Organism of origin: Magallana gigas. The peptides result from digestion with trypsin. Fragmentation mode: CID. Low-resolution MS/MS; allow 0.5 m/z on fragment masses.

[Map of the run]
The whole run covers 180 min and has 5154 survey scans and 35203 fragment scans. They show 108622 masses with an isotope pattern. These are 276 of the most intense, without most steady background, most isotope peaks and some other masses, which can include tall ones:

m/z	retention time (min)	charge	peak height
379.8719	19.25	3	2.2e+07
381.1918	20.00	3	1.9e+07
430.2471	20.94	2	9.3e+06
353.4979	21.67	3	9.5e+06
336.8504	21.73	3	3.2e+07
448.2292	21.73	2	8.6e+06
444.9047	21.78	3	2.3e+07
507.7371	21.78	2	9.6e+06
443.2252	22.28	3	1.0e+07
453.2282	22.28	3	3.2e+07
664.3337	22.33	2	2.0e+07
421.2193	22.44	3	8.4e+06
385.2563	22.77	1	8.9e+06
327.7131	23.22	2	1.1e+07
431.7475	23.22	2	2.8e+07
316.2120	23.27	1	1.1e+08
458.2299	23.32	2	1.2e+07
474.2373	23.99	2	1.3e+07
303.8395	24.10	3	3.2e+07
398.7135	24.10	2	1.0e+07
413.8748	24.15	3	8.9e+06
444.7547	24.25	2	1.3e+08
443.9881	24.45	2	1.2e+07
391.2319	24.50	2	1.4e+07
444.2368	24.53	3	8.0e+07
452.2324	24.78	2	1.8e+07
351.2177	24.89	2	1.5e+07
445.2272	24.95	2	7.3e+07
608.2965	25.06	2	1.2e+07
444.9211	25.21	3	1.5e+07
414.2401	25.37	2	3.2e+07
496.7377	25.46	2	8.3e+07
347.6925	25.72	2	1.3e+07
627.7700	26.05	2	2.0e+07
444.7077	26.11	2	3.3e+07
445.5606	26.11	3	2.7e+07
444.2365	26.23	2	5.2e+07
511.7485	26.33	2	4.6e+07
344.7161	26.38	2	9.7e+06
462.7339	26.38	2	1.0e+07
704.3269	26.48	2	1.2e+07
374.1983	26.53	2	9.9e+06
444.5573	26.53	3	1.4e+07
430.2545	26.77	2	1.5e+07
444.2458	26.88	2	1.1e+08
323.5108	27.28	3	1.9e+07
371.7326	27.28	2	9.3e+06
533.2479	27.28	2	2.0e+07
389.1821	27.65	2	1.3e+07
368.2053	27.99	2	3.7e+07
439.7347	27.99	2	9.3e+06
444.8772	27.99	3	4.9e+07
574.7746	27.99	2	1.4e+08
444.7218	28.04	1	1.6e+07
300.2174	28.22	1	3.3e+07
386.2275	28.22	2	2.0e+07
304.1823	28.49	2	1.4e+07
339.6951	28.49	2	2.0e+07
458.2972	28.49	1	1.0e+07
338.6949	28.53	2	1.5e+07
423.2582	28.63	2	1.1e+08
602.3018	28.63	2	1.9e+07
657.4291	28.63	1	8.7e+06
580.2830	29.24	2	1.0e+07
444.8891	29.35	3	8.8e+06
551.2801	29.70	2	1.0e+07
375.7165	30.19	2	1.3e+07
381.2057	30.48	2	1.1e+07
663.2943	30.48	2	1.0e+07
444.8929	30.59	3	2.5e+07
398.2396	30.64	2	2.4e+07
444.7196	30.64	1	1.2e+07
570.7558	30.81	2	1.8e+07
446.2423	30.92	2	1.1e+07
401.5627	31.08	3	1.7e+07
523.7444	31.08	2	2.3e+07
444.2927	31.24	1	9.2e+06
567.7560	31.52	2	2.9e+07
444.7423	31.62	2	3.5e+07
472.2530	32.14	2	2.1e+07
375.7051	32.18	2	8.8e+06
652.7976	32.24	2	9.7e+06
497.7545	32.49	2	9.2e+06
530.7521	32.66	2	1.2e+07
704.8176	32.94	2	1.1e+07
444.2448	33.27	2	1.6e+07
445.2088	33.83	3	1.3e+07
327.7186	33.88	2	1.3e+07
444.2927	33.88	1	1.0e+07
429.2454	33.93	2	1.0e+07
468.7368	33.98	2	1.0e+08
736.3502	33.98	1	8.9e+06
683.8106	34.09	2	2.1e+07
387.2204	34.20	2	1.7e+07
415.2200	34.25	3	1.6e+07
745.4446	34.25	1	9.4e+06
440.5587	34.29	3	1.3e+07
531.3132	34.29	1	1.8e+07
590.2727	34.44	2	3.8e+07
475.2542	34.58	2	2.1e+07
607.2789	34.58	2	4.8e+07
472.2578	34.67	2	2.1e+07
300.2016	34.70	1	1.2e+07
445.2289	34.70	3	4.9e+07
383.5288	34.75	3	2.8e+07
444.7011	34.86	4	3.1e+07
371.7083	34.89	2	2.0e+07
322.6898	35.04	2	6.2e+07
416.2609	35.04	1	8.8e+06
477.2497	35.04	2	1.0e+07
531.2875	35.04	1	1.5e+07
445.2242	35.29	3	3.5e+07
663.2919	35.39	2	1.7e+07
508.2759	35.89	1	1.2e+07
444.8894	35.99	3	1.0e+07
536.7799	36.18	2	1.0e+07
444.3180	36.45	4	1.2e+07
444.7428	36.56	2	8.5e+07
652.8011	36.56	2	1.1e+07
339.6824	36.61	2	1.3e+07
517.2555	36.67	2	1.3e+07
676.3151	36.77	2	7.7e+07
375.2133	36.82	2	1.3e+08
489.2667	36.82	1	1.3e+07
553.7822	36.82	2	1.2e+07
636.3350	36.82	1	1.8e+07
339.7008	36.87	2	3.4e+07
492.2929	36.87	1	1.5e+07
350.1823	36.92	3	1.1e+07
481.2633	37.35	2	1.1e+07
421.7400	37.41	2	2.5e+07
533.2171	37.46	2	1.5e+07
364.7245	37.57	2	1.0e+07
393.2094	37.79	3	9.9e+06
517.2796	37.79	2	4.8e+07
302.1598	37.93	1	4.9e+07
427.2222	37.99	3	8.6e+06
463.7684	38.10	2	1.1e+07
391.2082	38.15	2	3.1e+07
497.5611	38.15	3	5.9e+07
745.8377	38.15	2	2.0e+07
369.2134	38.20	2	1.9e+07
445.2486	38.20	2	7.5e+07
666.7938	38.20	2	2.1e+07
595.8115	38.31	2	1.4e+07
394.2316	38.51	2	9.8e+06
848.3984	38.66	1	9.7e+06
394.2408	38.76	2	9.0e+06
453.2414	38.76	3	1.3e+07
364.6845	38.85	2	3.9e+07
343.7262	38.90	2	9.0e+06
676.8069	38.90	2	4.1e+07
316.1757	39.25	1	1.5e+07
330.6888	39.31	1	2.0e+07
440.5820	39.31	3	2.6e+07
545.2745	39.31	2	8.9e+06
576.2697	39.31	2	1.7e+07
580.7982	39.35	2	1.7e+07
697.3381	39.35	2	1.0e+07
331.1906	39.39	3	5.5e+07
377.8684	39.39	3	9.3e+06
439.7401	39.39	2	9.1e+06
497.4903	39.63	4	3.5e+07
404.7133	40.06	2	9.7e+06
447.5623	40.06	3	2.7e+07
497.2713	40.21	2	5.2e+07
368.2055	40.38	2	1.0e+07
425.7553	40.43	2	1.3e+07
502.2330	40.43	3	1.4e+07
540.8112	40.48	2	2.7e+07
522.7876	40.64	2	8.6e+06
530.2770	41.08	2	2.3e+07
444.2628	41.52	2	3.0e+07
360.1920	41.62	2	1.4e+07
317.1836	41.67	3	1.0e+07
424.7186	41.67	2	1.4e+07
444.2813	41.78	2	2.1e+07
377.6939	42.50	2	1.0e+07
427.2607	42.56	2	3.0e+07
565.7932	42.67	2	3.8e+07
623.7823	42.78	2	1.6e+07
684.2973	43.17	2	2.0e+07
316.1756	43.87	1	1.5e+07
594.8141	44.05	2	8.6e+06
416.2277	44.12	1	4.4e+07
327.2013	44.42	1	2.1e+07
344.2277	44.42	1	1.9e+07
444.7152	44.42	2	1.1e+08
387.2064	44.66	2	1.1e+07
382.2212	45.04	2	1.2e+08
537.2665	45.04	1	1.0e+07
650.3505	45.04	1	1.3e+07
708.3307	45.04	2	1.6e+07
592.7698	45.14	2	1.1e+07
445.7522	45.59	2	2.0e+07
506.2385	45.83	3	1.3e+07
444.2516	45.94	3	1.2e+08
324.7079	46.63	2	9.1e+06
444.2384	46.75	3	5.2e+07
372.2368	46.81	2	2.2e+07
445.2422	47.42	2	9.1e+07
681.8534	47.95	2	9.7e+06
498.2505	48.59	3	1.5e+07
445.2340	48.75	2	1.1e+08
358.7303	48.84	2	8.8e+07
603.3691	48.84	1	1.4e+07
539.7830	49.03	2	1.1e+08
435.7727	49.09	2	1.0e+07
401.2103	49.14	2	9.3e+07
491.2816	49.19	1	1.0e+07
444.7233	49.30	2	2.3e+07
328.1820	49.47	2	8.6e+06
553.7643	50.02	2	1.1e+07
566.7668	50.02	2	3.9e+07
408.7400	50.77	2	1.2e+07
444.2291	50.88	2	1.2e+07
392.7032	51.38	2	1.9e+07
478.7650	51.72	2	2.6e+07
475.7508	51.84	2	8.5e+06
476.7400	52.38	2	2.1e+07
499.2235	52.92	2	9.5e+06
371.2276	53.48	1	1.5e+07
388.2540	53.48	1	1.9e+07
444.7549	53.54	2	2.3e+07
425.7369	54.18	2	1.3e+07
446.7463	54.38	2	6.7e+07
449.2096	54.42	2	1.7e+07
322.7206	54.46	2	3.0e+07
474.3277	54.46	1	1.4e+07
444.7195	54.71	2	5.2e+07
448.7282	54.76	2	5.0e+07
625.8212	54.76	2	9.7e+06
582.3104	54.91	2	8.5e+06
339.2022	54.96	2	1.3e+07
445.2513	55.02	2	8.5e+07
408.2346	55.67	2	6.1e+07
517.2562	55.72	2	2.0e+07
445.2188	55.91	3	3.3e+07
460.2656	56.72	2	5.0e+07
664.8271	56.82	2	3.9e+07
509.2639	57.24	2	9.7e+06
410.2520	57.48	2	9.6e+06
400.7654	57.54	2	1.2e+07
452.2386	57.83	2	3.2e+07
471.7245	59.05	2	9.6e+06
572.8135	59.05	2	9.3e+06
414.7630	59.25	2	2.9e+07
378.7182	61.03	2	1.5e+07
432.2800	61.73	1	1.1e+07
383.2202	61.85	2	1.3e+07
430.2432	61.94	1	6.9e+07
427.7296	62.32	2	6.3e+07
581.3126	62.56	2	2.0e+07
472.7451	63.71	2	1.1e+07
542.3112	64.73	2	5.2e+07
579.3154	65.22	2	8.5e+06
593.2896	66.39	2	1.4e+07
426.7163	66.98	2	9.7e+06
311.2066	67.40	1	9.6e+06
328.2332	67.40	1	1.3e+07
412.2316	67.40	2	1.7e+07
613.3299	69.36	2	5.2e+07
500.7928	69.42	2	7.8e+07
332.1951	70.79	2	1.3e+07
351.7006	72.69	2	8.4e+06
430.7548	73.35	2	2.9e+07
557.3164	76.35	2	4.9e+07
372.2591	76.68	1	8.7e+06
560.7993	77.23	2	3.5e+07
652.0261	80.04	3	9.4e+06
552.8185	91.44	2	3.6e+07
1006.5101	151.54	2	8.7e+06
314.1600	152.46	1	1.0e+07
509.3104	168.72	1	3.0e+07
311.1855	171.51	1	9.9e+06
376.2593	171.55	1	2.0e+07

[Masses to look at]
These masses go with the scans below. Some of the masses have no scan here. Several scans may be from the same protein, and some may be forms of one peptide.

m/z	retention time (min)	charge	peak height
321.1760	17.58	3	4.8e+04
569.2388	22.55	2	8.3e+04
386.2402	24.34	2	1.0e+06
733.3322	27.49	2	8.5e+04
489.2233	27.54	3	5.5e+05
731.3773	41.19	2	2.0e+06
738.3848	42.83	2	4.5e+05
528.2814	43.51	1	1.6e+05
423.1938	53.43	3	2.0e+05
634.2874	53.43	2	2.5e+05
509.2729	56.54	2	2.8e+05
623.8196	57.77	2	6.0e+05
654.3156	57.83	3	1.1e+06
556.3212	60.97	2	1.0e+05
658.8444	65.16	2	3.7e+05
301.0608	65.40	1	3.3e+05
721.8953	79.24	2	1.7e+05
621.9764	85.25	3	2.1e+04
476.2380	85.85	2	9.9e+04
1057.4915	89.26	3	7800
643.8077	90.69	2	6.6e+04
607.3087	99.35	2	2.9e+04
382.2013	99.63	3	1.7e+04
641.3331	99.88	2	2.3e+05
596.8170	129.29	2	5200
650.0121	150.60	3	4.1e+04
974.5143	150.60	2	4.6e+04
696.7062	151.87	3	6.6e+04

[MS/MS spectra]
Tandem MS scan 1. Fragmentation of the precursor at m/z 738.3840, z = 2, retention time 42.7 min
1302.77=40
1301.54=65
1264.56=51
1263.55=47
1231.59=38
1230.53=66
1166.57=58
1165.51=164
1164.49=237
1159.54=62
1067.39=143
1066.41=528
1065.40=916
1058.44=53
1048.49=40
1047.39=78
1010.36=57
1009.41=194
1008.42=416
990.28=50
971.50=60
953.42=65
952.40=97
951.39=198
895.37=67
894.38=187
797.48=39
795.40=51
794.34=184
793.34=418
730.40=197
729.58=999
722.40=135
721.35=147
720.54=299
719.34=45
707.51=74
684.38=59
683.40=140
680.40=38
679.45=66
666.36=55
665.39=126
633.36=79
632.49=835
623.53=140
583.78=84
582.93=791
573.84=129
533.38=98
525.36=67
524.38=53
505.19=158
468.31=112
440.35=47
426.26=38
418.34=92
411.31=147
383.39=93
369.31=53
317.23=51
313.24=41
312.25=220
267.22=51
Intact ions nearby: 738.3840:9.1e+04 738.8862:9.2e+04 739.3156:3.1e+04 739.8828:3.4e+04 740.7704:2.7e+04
Matched peaks: 317.23 = y3; 418.34 = y4; 505.19 = y5; 793.34 = y8; 894.38 = y9; 951.39 = y10; 1008.42 = y11; 1065.40 = y12; 533.38 = y12^2; 1164.49 = y13; 582.93 = y13^2; 1263.55 = y14; 632.49 = y14^2; 312.25 = b3; 411.31 = b4; 468.31 = b5; 525.36 = b6; 683.40 = b8; 797.48 = b10; 971.50 = b11; 1058.44 = b12; 1159.54 = b13; 1230.53 = b14; 1301.54 = b15; 719.34 = y7-NH3; 1047.39 = y12-H2O; 573.84 = y13-H2O^2; 665.39 = b8-H2O; 383.39 = a4; 440.35 = a5; 729.58 = p-H2O^2; 684.38 = b8 iso1; 794.34 = y8 iso1; 895.37 = y9 iso1; 952.40 = y10 iso1; 1009.41 = y11 iso1; 1066.41 = y12 iso1; 1165.51 = y13 iso1; 1231.59 = b14 iso1
Top candidate: LVVVGGGTGGC[+71.0371]STAAR
Assignment confidence: 0.90
Alternatives: none

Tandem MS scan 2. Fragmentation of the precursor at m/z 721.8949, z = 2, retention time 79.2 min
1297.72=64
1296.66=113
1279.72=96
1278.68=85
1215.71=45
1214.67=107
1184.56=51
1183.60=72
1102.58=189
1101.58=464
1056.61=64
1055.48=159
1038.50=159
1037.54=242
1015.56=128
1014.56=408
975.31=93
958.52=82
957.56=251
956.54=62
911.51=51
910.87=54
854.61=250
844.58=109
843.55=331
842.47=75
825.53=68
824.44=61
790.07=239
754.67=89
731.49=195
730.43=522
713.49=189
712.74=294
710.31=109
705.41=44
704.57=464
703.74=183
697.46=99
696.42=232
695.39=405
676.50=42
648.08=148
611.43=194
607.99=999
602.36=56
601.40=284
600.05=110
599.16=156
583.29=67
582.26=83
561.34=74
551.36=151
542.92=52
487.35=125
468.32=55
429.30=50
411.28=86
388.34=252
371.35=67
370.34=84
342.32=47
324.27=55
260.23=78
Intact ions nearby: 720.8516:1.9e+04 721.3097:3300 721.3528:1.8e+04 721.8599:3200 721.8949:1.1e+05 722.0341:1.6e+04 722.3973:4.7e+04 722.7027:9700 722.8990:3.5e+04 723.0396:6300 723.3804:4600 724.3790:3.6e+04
Matched peaks: 260.23 = y2; 388.34 = y3; 487.35 = y4; 601.40 = y5; 730.43 = y6; 843.55 = y7; 957.56 = y8; 1014.56 = y9; 1101.58 = y10; 551.36 = y10^2; 1214.67 = y11; 607.99 = y11^2; 342.32 = b3; 429.30 = b4; 842.47 = b8; 956.54 = b9; 1055.48 = b10; 1183.60 = b11; 1296.66 = b12; 370.34 = y3-H2O; 324.27 = b3-H2O; 411.28 = b4-H2O; 468.32 = b5-H2O; 582.26 = b6-H2O; 695.39 = b7-H2O; 824.44 = b8-H2O; 1037.54 = b10-H2O; 1278.68 = b12-H2O; 1279.72 = b12-NH3; 712.74 = p-H2O^2; 602.36 = y5 iso1; 731.49 = y6 iso1; 844.58 = y7 iso1; 958.52 = y8 iso1; 1015.56 = y9 iso1; 1056.61 = b10 iso1; 1102.58 = y10 iso1; 1184.56 = b11 iso1; 1215.71 = y11 iso1; 1297.72 = b12 iso1
Top candidate: EVLSGNIENVQIK
Assignment confidence: 0.99
Alternatives: none

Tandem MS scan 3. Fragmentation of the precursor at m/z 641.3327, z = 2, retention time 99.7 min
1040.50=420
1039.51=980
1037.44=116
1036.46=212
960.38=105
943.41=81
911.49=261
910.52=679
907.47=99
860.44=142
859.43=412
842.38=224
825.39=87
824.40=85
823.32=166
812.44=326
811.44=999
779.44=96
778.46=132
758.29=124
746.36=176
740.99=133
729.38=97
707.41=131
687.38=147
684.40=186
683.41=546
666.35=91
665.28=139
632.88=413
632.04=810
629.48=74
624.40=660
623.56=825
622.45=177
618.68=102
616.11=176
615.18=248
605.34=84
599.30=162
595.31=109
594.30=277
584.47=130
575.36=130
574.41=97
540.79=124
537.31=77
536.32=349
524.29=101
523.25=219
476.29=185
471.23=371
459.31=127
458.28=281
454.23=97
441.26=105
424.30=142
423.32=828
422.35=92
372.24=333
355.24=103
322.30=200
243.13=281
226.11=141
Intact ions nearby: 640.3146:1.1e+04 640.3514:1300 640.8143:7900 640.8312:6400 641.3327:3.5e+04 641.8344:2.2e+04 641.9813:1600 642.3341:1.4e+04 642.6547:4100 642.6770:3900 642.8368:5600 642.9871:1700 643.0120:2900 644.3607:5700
Matched peaks: 322.30 = y2; 423.32 = y3; 536.32 = y4; 683.41 = y5; 811.44 = y6; 910.52 = y7; 1039.51 = y8; 584.47 = y9^2; 243.13 = b2; 372.24 = b3; 471.23 = b4; 599.30 = b5; 746.36 = b6; 859.43 = b7; 226.11 = b2-NH3; 454.23 = b4-NH3; 729.38 = b6-NH3; 842.38 = b7-NH3; 943.41 = b8-NH3; 632.04 = p-H2O^2; 424.30 = y3 iso1; 537.31 = y4 iso1; 684.40 = y5 iso1; 812.44 = y6 iso1; 860.44 = b7 iso1; 911.49 = y7 iso1; 1040.50 = y8 iso1
Top candidate: NQEVQFLTFR
Assignment confidence: 0.99
Alternatives: none

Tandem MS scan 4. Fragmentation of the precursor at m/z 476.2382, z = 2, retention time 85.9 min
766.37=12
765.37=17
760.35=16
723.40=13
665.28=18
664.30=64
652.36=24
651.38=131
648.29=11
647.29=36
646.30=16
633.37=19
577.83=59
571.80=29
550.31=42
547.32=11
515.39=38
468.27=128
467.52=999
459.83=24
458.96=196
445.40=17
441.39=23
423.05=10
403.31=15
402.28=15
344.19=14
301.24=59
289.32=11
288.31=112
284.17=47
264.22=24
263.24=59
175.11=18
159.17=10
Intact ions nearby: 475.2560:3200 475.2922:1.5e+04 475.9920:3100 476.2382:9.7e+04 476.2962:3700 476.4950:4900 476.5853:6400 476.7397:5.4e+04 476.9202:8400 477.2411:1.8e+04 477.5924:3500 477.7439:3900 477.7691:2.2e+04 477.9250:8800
Matched peaks: 175.11 = y1; 288.31 = y2; 550.31 = y4; 651.38 = y5; 301.24 = b2; 664.30 = b5; 284.17 = b2-NH3; 647.29 = b5-NH3; 467.52 = p-H2O^2; 648.29 = b5-NH3 iso1; 652.36 = y5 iso1; 665.28 = b5 iso1
Top candidate: WNTFDLR
Assignment confidence: 0.99
Alternatives: none

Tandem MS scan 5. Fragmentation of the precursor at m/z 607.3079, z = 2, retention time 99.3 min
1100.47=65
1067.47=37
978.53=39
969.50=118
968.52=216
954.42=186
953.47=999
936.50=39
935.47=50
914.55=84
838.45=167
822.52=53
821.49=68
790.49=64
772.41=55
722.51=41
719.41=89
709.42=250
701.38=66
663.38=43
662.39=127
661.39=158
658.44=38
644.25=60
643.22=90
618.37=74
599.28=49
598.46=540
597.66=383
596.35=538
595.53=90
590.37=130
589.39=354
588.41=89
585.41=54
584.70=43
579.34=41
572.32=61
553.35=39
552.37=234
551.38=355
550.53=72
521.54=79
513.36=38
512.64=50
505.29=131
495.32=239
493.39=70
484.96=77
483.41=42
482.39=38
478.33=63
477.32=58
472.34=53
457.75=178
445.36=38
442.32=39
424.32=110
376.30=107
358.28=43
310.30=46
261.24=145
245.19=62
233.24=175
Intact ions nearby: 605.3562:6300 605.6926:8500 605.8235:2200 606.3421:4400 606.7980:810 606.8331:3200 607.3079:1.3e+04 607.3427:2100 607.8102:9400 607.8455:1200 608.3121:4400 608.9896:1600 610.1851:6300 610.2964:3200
Matched peaks: 310.30 = y2; 424.32 = y3; 495.32 = y4; 596.35 = y5; 709.42 = y6; 838.45 = y7; 953.47 = y8; 261.24 = b2; 376.30 = b3; 505.29 = b4; 618.37 = b5; 719.41 = b6; 790.49 = b7; 1067.47 = b9; 478.33 = y4-NH3; 579.34 = y5-NH3; 821.49 = y7-NH3; 935.47 = y8-H2O; 358.28 = b3-H2O; 701.38 = b6-H2O; 772.41 = b7-H2O; 233.24 = a2; 598.46 = p-H2O^2; 954.42 = y8 iso1
Top candidate: LFDELTANYK
Assignment confidence: 0.99
Alternatives: none

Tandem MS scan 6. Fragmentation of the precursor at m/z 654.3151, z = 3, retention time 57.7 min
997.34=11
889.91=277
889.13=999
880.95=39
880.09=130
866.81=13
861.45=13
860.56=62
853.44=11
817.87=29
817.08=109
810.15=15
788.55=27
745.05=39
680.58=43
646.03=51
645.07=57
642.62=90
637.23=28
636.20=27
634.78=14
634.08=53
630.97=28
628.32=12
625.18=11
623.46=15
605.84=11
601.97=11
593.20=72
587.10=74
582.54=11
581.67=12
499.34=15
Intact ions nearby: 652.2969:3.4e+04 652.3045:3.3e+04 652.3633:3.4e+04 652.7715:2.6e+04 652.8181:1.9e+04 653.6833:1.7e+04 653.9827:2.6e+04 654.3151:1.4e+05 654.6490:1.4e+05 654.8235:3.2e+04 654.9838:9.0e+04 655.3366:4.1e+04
Matched peaks: 680.58 = y12^2; 745.05 = y13^2; 788.55 = y14^2; 817.08 = y15^2; 860.56 = y16^2; 889.13 = y17^2; 880.09 = y17-H2O^2
Top candidate: AIGSGSEGAQQALQDTYHK
Assignment confidence: 0.90
Alternatives: none

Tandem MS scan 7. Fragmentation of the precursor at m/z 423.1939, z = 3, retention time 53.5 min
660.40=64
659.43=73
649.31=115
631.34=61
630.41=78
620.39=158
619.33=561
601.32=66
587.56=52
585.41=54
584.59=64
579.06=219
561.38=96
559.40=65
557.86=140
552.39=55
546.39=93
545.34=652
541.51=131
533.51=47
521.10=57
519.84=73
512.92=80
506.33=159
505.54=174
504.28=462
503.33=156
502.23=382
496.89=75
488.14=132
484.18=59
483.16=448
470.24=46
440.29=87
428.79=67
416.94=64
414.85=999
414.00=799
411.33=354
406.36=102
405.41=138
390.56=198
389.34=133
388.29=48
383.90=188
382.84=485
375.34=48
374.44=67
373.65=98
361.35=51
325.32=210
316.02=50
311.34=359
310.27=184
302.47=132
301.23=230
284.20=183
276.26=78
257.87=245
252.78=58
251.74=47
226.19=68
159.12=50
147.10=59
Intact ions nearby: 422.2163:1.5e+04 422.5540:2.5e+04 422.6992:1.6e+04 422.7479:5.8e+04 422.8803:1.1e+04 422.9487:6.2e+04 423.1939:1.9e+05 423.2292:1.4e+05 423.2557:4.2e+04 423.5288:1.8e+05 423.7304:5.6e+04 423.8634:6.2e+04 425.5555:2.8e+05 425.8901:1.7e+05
Matched peaks: 147.10 = y1; 389.34 = y3; 502.23 = b4; 601.32 = b5; 301.23 = b5^2; 440.29 = b7^2; 503.33 = b4 iso1
Top candidate: EQDEVFMNQK
Assignment confidence: 0.85
Alternatives: none

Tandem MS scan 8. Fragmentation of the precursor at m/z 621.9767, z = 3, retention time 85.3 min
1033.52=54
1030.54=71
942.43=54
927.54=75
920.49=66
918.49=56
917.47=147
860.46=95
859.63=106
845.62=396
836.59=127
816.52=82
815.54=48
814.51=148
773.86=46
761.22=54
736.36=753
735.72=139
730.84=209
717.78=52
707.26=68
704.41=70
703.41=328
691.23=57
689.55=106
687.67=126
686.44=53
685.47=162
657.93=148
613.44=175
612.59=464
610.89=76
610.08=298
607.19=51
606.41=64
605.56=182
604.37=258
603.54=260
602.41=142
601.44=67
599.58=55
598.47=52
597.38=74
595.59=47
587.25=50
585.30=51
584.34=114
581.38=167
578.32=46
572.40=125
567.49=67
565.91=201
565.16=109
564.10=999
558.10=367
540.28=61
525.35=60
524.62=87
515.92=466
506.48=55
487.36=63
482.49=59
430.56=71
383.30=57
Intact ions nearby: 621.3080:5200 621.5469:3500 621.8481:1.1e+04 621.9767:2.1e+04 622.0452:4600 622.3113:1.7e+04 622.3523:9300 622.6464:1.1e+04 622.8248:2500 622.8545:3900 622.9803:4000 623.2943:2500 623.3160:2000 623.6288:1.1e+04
Matched peaks: 487.36 = y5; 602.41 = y6; 703.41 = y7; 816.52 = y8; 482.49 = y9^2; 845.62 = y16^2; 564.10 = y16^3; 524.62 = b10^2; 581.38 = b11^2; 689.55 = b13^2; 859.63 = b17^2; 584.34 = y6-H2O; 836.59 = y16-H2O^2; 515.92 = b10-H2O^2; 572.40 = b11-H2O^2; 704.41 = y7 iso1
Top candidate: SSPAKPSMDFLTDGSPVK
Assignment confidence: 0.99
Alternatives: none

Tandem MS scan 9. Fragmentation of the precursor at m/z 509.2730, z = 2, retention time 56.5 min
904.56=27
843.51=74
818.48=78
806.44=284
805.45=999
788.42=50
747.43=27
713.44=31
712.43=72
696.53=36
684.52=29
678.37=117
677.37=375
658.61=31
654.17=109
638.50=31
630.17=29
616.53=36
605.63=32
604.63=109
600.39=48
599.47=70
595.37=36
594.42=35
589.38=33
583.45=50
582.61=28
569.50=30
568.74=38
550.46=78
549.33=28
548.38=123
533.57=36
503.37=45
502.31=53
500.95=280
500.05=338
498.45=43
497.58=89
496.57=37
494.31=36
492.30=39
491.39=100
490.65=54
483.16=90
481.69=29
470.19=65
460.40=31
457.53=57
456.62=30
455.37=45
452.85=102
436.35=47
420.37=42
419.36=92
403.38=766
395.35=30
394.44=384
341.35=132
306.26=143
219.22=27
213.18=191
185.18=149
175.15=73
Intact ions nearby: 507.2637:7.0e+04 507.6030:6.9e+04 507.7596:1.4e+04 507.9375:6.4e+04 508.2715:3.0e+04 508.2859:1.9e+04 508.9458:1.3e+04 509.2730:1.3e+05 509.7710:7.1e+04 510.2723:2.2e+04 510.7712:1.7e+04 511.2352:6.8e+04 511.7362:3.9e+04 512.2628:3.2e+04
Matched peaks: 175.15 = y1; 306.26 = y2; 419.36 = y3; 548.38 = y4; 677.37 = y5; 805.45 = y6; 403.38 = y6^2; 904.56 = y7; 452.85 = y7^2; 213.18 = b2; 341.35 = b3; 599.47 = b5; 712.43 = b6; 843.51 = b7; 788.42 = y6-NH3; 394.44 = y6-H2O^2; 185.18 = a2; 500.05 = p-H2O^2; 549.33 = y4 iso1; 678.37 = y5 iso1; 713.44 = b6 iso1; 806.44 = y6 iso1
Top candidate: LVQEELMR
Assignment confidence: 0.99
Alternatives: none

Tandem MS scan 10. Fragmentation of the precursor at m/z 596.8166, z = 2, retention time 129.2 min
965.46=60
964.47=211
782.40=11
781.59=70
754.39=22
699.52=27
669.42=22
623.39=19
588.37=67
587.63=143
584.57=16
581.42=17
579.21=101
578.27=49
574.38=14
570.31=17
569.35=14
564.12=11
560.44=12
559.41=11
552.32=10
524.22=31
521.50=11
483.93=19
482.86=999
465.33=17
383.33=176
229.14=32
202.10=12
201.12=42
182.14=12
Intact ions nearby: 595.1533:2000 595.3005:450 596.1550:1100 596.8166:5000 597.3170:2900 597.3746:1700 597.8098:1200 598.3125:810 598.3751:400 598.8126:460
Matched peaks: 524.22 = y4; 754.39 = y6; 964.47 = y8; 482.86 = y8^2; 229.14 = b2; 570.31 = b5; 669.42 = b6; 552.32 = b5-H2O; 201.12 = a2; 587.63 = p-H2O^2; 965.46 = y8 iso1
Top candidate: DIPLMVFETK
Assignment confidence: 0.90
Alternatives: none

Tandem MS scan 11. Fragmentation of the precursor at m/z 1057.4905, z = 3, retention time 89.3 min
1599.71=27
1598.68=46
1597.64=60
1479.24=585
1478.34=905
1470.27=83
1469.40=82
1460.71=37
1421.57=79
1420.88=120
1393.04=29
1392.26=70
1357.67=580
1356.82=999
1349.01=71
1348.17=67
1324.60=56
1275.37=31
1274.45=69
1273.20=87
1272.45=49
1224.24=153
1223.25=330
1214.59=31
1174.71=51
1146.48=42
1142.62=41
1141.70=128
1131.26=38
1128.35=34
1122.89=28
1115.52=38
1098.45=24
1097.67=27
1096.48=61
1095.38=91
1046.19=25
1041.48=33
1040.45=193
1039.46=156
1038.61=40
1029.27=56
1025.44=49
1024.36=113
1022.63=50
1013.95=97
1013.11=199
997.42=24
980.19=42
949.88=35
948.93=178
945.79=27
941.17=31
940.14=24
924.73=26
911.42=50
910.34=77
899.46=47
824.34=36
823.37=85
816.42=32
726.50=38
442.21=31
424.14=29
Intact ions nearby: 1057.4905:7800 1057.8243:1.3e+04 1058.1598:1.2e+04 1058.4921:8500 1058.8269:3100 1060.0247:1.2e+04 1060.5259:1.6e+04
Matched peaks: none made
Top candidate: no reliable match

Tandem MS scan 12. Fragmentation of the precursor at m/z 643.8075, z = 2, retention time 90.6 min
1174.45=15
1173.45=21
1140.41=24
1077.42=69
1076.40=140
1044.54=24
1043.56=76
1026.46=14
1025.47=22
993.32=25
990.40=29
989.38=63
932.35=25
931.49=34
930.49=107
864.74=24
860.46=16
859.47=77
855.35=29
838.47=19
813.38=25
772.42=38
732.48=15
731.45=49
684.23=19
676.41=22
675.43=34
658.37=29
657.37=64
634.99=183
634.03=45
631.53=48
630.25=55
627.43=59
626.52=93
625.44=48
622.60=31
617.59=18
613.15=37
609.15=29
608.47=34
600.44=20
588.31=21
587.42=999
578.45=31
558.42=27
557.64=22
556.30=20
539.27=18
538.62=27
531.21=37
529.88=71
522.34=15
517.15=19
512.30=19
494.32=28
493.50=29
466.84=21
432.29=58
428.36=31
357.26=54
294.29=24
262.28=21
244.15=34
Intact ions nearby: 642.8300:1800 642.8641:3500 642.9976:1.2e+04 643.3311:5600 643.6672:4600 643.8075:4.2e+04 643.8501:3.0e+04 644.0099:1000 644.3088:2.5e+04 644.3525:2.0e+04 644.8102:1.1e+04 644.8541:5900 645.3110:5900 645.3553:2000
Matched peaks: 294.29 = y2; 494.32 = y4; 657.37 = y5; 772.42 = y6; 466.84 = y7^2; 989.38 = y8; 1076.40 = y9; 1173.45 = y10; 587.42 = y10^2; 630.25 = b6; 1140.41 = b10; 634.99 = p-H2O^2; 658.37 = y5 iso1; 990.40 = y8 iso1; 1077.42 = y9 iso1; 1174.45 = y10 iso1
Top candidate: LPSGC[+57.0215]DYSLFK
Assignment confidence: 0.99
Alternatives: none

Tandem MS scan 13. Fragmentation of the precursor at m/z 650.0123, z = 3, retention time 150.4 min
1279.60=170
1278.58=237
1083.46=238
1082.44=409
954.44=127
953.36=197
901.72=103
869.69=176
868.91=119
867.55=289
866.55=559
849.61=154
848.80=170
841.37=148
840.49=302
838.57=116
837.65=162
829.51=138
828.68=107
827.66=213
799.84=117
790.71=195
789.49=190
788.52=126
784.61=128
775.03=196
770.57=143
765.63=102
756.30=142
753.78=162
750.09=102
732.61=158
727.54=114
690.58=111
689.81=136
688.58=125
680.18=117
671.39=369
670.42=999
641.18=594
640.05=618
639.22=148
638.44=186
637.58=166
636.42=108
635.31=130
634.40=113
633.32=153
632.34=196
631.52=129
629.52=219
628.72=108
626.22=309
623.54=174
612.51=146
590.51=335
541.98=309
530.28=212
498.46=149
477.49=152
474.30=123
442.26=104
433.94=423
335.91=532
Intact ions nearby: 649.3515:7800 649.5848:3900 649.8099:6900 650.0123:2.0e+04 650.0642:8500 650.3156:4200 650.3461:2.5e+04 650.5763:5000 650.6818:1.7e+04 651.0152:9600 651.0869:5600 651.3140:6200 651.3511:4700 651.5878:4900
Matched peaks: 474.30 = y5; 670.42 = y7; 335.91 = y7^2; 866.55 = y9; 433.94 = y9^2; 498.46 = y10^2; 753.78 = y15^2; 827.66 = y16^2; 442.26 = b3; 840.49 = b7; 953.36 = b8; 1082.44 = b9; 541.98 = b9^2; 590.51 = b10^2; 1278.58 = b11; 640.05 = b11^2; 688.58 = b12^2; 901.72 = b17^2; 671.39 = y7 iso1; 841.37 = b7 iso1; 867.55 = y9 iso1; 954.44 = b8 iso1; 1083.46 = b9 iso1; 1279.60 = b11 iso1
Top candidate: FFFPDSVIEPVPVGQAAK
Assignment confidence: 0.90
Alternatives: none

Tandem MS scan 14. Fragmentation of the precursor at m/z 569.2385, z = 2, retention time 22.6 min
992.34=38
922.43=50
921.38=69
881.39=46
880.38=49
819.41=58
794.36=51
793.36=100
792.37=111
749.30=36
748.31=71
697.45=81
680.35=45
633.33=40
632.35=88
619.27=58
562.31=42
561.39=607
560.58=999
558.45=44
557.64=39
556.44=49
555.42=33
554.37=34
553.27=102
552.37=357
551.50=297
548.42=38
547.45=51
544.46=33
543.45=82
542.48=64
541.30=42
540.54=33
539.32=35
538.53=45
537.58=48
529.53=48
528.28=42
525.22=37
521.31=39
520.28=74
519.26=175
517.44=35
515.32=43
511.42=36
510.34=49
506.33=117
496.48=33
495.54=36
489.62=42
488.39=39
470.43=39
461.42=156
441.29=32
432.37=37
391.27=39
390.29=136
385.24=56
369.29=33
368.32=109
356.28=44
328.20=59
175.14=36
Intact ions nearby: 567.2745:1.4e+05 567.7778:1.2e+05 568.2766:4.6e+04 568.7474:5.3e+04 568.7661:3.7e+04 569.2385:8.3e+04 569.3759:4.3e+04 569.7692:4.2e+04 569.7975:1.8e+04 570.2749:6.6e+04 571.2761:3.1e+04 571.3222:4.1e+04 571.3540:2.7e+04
Matched peaks: 390.29 = y4; 519.26 = y5; 632.35 = y6; 792.37 = y7; 921.38 = y8; 461.42 = y8^2; 506.33 = b4; 619.27 = b5; 748.31 = b6; 328.20 = b3-H2O; 560.58 = p-H2O^2; 391.27 = y4 iso1; 520.28 = y5 iso1; 633.33 = y6 iso1; 749.30 = b6 iso1; 922.43 = y8 iso1
Top candidate: DTEC[+57.0215]IEN[+0.9840]GAK
Assignment confidence: 0.95
Alternatives: none

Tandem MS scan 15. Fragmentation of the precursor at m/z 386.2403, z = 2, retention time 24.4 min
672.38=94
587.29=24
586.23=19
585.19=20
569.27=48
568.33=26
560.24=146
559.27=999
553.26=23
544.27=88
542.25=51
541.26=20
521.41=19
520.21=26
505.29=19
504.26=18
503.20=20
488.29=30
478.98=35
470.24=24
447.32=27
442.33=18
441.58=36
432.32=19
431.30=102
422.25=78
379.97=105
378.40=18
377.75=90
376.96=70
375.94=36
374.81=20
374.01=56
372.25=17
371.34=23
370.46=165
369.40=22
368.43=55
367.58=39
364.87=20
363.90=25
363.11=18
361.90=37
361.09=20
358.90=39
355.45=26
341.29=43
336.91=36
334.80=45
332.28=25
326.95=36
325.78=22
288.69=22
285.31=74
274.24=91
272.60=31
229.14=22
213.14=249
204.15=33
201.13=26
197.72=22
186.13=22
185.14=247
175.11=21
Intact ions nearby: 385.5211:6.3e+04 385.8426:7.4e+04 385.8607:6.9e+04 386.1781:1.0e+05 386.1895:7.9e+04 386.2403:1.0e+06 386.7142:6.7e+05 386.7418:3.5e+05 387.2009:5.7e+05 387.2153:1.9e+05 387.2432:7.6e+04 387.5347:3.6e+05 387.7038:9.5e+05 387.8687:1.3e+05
Matched peaks: 204.15 = y2; 431.30 = y4; 559.27 = y5; 672.38 = y6; 213.14 = b2; 341.29 = b3; 568.33 = b5; 542.25 = y5-NH3; 185.14 = a2; 432.32 = y4 iso1; 560.24 = y5 iso1
Top candidate: VLQNLGK
Assignment confidence: 0.85
Alternatives: none

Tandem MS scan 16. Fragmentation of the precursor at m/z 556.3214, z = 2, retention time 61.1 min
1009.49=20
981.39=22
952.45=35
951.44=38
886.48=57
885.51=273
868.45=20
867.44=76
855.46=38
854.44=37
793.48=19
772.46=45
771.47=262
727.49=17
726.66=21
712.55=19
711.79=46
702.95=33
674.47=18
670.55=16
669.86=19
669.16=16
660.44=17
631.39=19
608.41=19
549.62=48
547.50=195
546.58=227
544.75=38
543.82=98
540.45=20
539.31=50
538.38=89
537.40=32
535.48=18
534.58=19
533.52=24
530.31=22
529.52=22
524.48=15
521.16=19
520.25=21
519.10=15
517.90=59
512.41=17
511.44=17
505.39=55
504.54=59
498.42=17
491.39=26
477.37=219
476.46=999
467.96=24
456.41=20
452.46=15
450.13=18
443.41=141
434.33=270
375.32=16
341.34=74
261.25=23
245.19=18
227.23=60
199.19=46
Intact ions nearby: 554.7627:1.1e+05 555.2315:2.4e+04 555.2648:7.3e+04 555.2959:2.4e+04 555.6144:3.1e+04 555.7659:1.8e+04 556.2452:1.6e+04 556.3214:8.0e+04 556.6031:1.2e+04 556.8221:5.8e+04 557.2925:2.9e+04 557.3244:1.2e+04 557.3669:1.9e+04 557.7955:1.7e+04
Matched peaks: 375.32 = y3; 771.47 = y7; 885.51 = y8; 443.41 = y8^2; 227.23 = b2; 341.34 = b3; 608.41 = b6; 867.44 = y8-H2O; 434.33 = y8-H2O^2; 491.39 = b5-H2O; 199.19 = a2; 772.46 = y7 iso1; 886.48 = y8 iso1
Top candidate: LLNPAVEVEK
Assignment confidence: 0.75
Alternatives: none

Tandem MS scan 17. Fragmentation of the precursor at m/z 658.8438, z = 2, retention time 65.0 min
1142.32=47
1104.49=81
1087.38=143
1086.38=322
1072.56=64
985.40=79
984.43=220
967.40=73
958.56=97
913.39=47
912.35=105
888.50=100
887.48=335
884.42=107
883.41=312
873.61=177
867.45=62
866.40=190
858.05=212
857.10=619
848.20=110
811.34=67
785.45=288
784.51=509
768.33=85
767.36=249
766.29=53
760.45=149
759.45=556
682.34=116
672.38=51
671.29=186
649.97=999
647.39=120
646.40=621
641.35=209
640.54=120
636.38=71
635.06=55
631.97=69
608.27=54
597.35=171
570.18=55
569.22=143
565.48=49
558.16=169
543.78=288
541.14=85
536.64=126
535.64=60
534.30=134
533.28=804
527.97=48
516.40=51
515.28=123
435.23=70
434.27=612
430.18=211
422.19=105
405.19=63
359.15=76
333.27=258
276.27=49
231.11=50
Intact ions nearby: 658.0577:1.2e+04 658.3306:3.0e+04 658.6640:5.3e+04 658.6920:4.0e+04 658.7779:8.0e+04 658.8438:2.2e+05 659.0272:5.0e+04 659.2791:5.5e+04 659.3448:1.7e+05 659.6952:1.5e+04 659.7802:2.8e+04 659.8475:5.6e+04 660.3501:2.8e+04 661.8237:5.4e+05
Matched peaks: 276.27 = y2; 333.27 = y3; 434.27 = y4; 533.28 = y5; 646.40 = y6; 759.45 = y7; 887.48 = y8; 958.56 = y9; 1072.56 = y10; 359.15 = b3; 430.18 = b4; 558.16 = b5; 671.29 = b6; 784.51 = b7; 883.41 = b8; 984.43 = b9; 515.28 = y5-H2O; 541.14 = b5-NH3; 766.29 = b7-H2O; 767.36 = b7-NH3; 866.40 = b8-NH3; 967.40 = b9-NH3; 649.97 = p-H2O^2; 435.23 = y4 iso1; 516.40 = y5-H2O iso1; 534.30 = y5 iso1; 647.39 = y6 iso1; 672.38 = b6 iso1; 760.45 = y7 iso1; 768.33 = b7-NH3 iso1; 785.45 = b7 iso1; 867.45 = b8-NH3 iso1; 884.42 = b8 iso1; 888.50 = y8 iso1; 985.40 = b9 iso1
Top candidate: DENAQLIVTGTR
Assignment confidence: 0.99
Alternatives: none

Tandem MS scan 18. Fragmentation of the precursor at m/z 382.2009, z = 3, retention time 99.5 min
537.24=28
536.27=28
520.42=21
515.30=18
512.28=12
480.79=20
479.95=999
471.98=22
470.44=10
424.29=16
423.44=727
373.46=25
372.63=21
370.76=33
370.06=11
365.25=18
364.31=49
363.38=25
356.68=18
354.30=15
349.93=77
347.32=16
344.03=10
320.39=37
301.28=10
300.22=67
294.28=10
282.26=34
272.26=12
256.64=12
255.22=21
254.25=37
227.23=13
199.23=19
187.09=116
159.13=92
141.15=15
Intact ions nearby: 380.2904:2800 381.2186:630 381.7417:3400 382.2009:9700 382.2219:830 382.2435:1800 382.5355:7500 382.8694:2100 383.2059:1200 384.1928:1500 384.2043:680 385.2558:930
Matched peaks: 349.93 = y5^2; 423.44 = y6^2; 479.95 = y7^2; 187.09 = b2; 300.22 = b3; 159.13 = imm. W
Top candidate: DALFWSHLR
Assignment confidence: 0.95
Alternatives: none

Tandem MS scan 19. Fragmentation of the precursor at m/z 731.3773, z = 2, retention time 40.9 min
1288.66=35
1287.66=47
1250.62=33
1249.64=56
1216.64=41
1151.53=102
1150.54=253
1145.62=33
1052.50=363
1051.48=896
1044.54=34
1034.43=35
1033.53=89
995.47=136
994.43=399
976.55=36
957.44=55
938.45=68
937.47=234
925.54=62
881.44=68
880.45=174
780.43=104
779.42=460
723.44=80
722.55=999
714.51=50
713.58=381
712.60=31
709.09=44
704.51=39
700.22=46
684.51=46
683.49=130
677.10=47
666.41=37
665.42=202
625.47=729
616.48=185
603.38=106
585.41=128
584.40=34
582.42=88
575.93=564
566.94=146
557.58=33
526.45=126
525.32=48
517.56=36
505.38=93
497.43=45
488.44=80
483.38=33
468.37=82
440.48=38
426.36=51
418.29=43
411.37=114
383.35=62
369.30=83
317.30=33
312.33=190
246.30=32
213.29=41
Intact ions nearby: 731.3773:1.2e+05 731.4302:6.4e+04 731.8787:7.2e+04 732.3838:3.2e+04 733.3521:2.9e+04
Relative to scan 1, this peptide measures about 14.01 Da lighter. Shared peaks include scan 1's b3, b4, b5, b6, b8, y3, y4 and y5. Shifted by that mass: that scan's b11 to 957.44, b12 to 1044.54, b13 to 1145.62, b14 to 1216.64, b15 to 1287.66.
Matched peaks: 246.30 = y2; 317.30 = y3; 418.29 = y4; 505.38 = y5; 665.42 = y6; 779.42 = y8; 880.45 = y9; 937.47 = y10; 994.43 = y11; 1051.48 = y12; 526.45 = y12^2; 1150.54 = y13; 575.93 = y13^2; 1249.64 = y14; 625.47 = y14^2; 213.29 = b2; 312.33 = b3; 411.37 = b4; 468.37 = b5; 525.32 = b6; 582.42 = b7; 683.49 = b8; 957.44 = b11; 1044.54 = b12; 1145.62 = b13; 1216.64 = b14; 1287.66 = b15; 976.55 = y11-H2O; 1033.53 = y12-H2O; 566.94 = y13-H2O^2; 616.48 = y14-H2O^2; 383.35 = a4; 440.48 = a5; 497.43 = a6; 712.60 = a9; 722.55 = p-H2O^2; 666.41 = y6 iso1; 684.51 = b8 iso1; 780.43 = y8 iso1; 881.44 = y9 iso1; 938.45 = y10 iso1; 995.47 = y11 iso1; 1052.50 = y12 iso1; 1151.53 = y13 iso1; 1250.62 = y14 iso1; 1288.66 = b15 iso1
Top candidate: LVVVGGGTGGC[+57.0215]STAAR
Assignment confidence: 0.99
Alternatives: none

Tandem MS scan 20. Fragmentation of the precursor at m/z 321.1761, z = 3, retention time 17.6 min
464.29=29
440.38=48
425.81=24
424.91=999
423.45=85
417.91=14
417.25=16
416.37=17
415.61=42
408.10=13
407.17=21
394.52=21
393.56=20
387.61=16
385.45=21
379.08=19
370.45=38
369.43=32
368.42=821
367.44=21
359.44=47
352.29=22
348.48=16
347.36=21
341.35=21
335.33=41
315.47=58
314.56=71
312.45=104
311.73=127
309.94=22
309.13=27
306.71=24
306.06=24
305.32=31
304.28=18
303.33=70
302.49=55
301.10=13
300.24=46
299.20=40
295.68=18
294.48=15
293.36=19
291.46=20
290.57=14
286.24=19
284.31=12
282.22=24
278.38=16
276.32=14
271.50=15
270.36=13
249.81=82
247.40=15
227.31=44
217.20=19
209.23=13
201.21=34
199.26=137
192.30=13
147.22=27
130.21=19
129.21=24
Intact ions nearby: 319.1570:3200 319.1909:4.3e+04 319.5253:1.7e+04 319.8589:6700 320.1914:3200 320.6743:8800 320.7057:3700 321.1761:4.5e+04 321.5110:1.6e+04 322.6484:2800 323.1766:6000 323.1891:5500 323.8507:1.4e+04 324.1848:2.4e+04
Matched peaks: 147.22 = y1; 335.33 = y3; 464.29 = y4; 368.42 = y6^2; 424.91 = y7^2; 227.31 = b2; 249.81 = b4^2; 199.26 = a2
Top candidate: LIRDEGMK
Assignment confidence: 0.99
Alternatives: none

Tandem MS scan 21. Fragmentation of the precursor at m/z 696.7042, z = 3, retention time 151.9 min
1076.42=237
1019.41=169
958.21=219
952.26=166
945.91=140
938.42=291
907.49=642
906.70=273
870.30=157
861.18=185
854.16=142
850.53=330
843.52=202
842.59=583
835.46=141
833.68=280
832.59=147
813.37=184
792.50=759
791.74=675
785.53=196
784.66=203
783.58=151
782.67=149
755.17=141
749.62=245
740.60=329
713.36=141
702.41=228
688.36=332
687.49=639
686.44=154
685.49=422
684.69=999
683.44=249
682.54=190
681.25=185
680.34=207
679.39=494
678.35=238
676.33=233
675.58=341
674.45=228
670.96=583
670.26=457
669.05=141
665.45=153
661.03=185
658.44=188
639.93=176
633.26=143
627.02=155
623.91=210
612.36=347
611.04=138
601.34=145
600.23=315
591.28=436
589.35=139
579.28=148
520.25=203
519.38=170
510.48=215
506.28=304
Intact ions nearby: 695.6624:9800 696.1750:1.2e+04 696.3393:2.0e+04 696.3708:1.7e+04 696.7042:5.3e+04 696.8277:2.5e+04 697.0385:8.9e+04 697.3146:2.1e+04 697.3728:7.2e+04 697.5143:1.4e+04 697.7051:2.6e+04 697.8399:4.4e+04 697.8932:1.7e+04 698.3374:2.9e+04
Matched peaks: none made
Top candidate: unknown

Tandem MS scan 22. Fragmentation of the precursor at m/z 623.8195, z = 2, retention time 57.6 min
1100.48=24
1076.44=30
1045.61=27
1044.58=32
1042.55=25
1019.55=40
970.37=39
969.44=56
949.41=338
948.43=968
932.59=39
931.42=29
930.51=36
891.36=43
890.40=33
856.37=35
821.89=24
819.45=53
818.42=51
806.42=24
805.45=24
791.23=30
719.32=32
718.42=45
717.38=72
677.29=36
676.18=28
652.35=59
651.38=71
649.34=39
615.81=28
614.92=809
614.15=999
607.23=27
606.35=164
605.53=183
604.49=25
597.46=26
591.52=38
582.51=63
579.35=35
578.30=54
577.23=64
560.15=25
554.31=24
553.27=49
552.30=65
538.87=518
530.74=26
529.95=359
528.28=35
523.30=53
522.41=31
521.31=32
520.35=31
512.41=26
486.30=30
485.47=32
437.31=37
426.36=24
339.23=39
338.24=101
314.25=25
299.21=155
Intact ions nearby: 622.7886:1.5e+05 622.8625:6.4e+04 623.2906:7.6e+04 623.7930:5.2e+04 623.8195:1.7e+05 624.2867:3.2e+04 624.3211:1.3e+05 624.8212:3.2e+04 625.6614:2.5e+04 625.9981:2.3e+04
Matched peaks: 520.35 = y4; 649.34 = y5; 948.43 = y8; 1076.44 = y9; 538.87 = y9^2; 299.21 = b3; 856.37 = b8; 969.44 = b9; 1100.48 = b10; 930.51 = y8-H2O; 529.95 = y9-H2O^2; 949.41 = y8 iso1; 970.37 = b9 iso1
Top candidate: GIQPTTEEIMK
Assignment confidence: 0.99
Alternatives: none

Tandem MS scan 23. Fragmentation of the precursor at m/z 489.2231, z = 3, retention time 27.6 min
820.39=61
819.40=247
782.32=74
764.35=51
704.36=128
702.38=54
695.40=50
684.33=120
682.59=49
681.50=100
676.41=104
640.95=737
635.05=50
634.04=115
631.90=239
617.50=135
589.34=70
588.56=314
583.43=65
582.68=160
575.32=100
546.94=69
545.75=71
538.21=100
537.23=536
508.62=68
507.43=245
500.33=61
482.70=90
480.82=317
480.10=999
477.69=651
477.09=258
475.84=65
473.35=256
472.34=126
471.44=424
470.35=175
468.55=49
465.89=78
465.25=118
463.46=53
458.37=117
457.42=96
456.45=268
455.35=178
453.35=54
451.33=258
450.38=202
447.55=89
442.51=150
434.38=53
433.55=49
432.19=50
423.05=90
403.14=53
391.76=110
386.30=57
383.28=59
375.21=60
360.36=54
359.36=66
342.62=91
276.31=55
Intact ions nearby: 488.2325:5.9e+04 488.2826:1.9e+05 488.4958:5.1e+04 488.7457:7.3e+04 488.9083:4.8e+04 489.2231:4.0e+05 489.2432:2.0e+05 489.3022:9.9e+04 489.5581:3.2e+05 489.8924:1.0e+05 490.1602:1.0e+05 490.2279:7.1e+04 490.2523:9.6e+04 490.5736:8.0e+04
Matched peaks: 276.31 = y2; 450.38 = y4; 537.23 = y5; 684.33 = y6; 386.30 = y7^2; 640.95 = y12^2; 676.41 = y13^2; 695.40 = b7; 782.32 = b8; 391.76 = b8^2; 432.19 = y4-H2O; 764.35 = b8-H2O; 456.45 = b9-H2O^2; 465.25 = b9^2 or a5; 538.21 = y5 iso1
Top candidate: NALHGSDSFSSSEK
Assignment confidence: 0.99
Alternatives: none

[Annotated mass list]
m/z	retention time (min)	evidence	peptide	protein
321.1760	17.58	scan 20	LIRDEGMK	Aspartyl/asparaginy/proline hydroxylase domain-containing protein (A0A8W8NGA4)
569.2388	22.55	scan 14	DTEC[+57.0215]IEN[+0.9840]GAK	Uncharacterized protein (A0A8W8IY14)
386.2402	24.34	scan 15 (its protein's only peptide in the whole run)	VLQNLGK	BAR domain-containing protein (A0A8W8N3I1) (rests on one peptide)
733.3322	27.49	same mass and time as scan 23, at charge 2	NALHGSDSFSSSEK	Nucleoside diphosphate kinase homolog 5 (A0A8W8NTA7)
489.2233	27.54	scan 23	NALHGSDSFSSSEK	Nucleoside diphosphate kinase homolog 5 (A0A8W8NTA7)
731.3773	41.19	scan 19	LVVVGGGTGGC[+57.0215]STAAR	Sulfide:quinone oxidoreductase, mitochondrial (A0A8W8NM90)
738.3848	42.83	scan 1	LVVVGGGTGGC[+71.0371]STAAR	Sulfide:quinone oxidoreductase, mitochondrial (A0A8W8NM90)
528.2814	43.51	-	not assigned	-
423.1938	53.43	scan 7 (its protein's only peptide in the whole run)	EQDEVFMNQK	Centrosomal protein of 89 kDa (A0A8W8KFI0) (rests on one peptide)
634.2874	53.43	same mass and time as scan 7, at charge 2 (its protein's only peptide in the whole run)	EQDEVFMNQK	Centrosomal protein of 89 kDa (A0A8W8KFI0) (rests on one peptide)
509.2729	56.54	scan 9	LVQEELMR	Mitochondrial proton/calcium exchanger protein (A0A8W8IU57)
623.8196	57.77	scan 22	GIQPTTEEIMK	Mitochondrial proton/calcium exchanger protein (A0A8W8IU57)
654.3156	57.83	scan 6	AIGSGSEGAQQALQDTYHK	Proteasome subunit alpha type (A0A8W8LRN8)
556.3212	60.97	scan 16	LLNPAVEVEK (uncertain)	Tetratricopeptide repeat protein 24 (A0A8W8KCV4), if the peptide is right
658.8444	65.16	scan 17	DENAQLIVTGTR	UspA domain-containing protein (A0A8W8MWU0)
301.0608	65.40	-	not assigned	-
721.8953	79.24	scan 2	EVLSGNIENVQIK	inositol-polyphosphate 5-phosphatase (K1RGE0)
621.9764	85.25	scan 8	SSPAKPSMDFLTDGSPVK	inositol-polyphosphate 5-phosphatase (K1RGE0)
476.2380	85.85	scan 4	WNTFDLR	Ubiquitin carboxyl-terminal hydrolase (K1R2Y0)
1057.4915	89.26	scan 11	not assigned	-
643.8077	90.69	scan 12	LPSGC[+57.0215]DYSLFK	Eukaryotic translation initiation factor 4E (A0A8W8KY06)
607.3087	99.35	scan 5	LFDELTANYK	Serine/threonine protein phosphatase 2A regulatory subunit (A0A8W8HV33)
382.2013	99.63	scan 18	DALFWSHLR	Collagen type IV alpha-3-binding protein (K1RCW2)
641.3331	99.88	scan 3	NQEVQFLTFR	Regulator of nonsense transcripts 2 (K1QN99)
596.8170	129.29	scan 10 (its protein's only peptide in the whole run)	DIPLMVFETK	TLDc domain-containing protein (A0A8W8M1T5) (rests on one peptide)
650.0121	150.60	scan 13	FFFPDSVIEPVPVGQAAK	Nucleoside diphosphate kinase homolog 5 (A0A8W8NTA7)
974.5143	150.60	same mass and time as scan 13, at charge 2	FFFPDSVIEPVPVGQAAK	Nucleoside diphosphate kinase homolog 5 (A0A8W8NTA7)
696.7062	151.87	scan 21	not assigned	-

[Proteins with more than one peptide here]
- Scans 2 and 8: 2 peptides of inositol-polyphosphate 5-phosphatase (CGI_10028824, K1RGE0, Magallana gigas). These scans cover residues 108-120 and 428-445 of its 680 residues.
- Scans 9 and 22: 2 peptides of Mitochondrial proton/calcium exchanger protein (A0A8W8IU57, Magallana gigas). These scans cover residues 302-312 and 825-832 of its 879 residues.
- Scans 13 and 23: 2 peptides of Nucleoside diphosphate kinase homolog 5 (A0A8W8NTA7, Magallana gigas). These scans cover residues 127-140 and 144-161 of its 214 residues.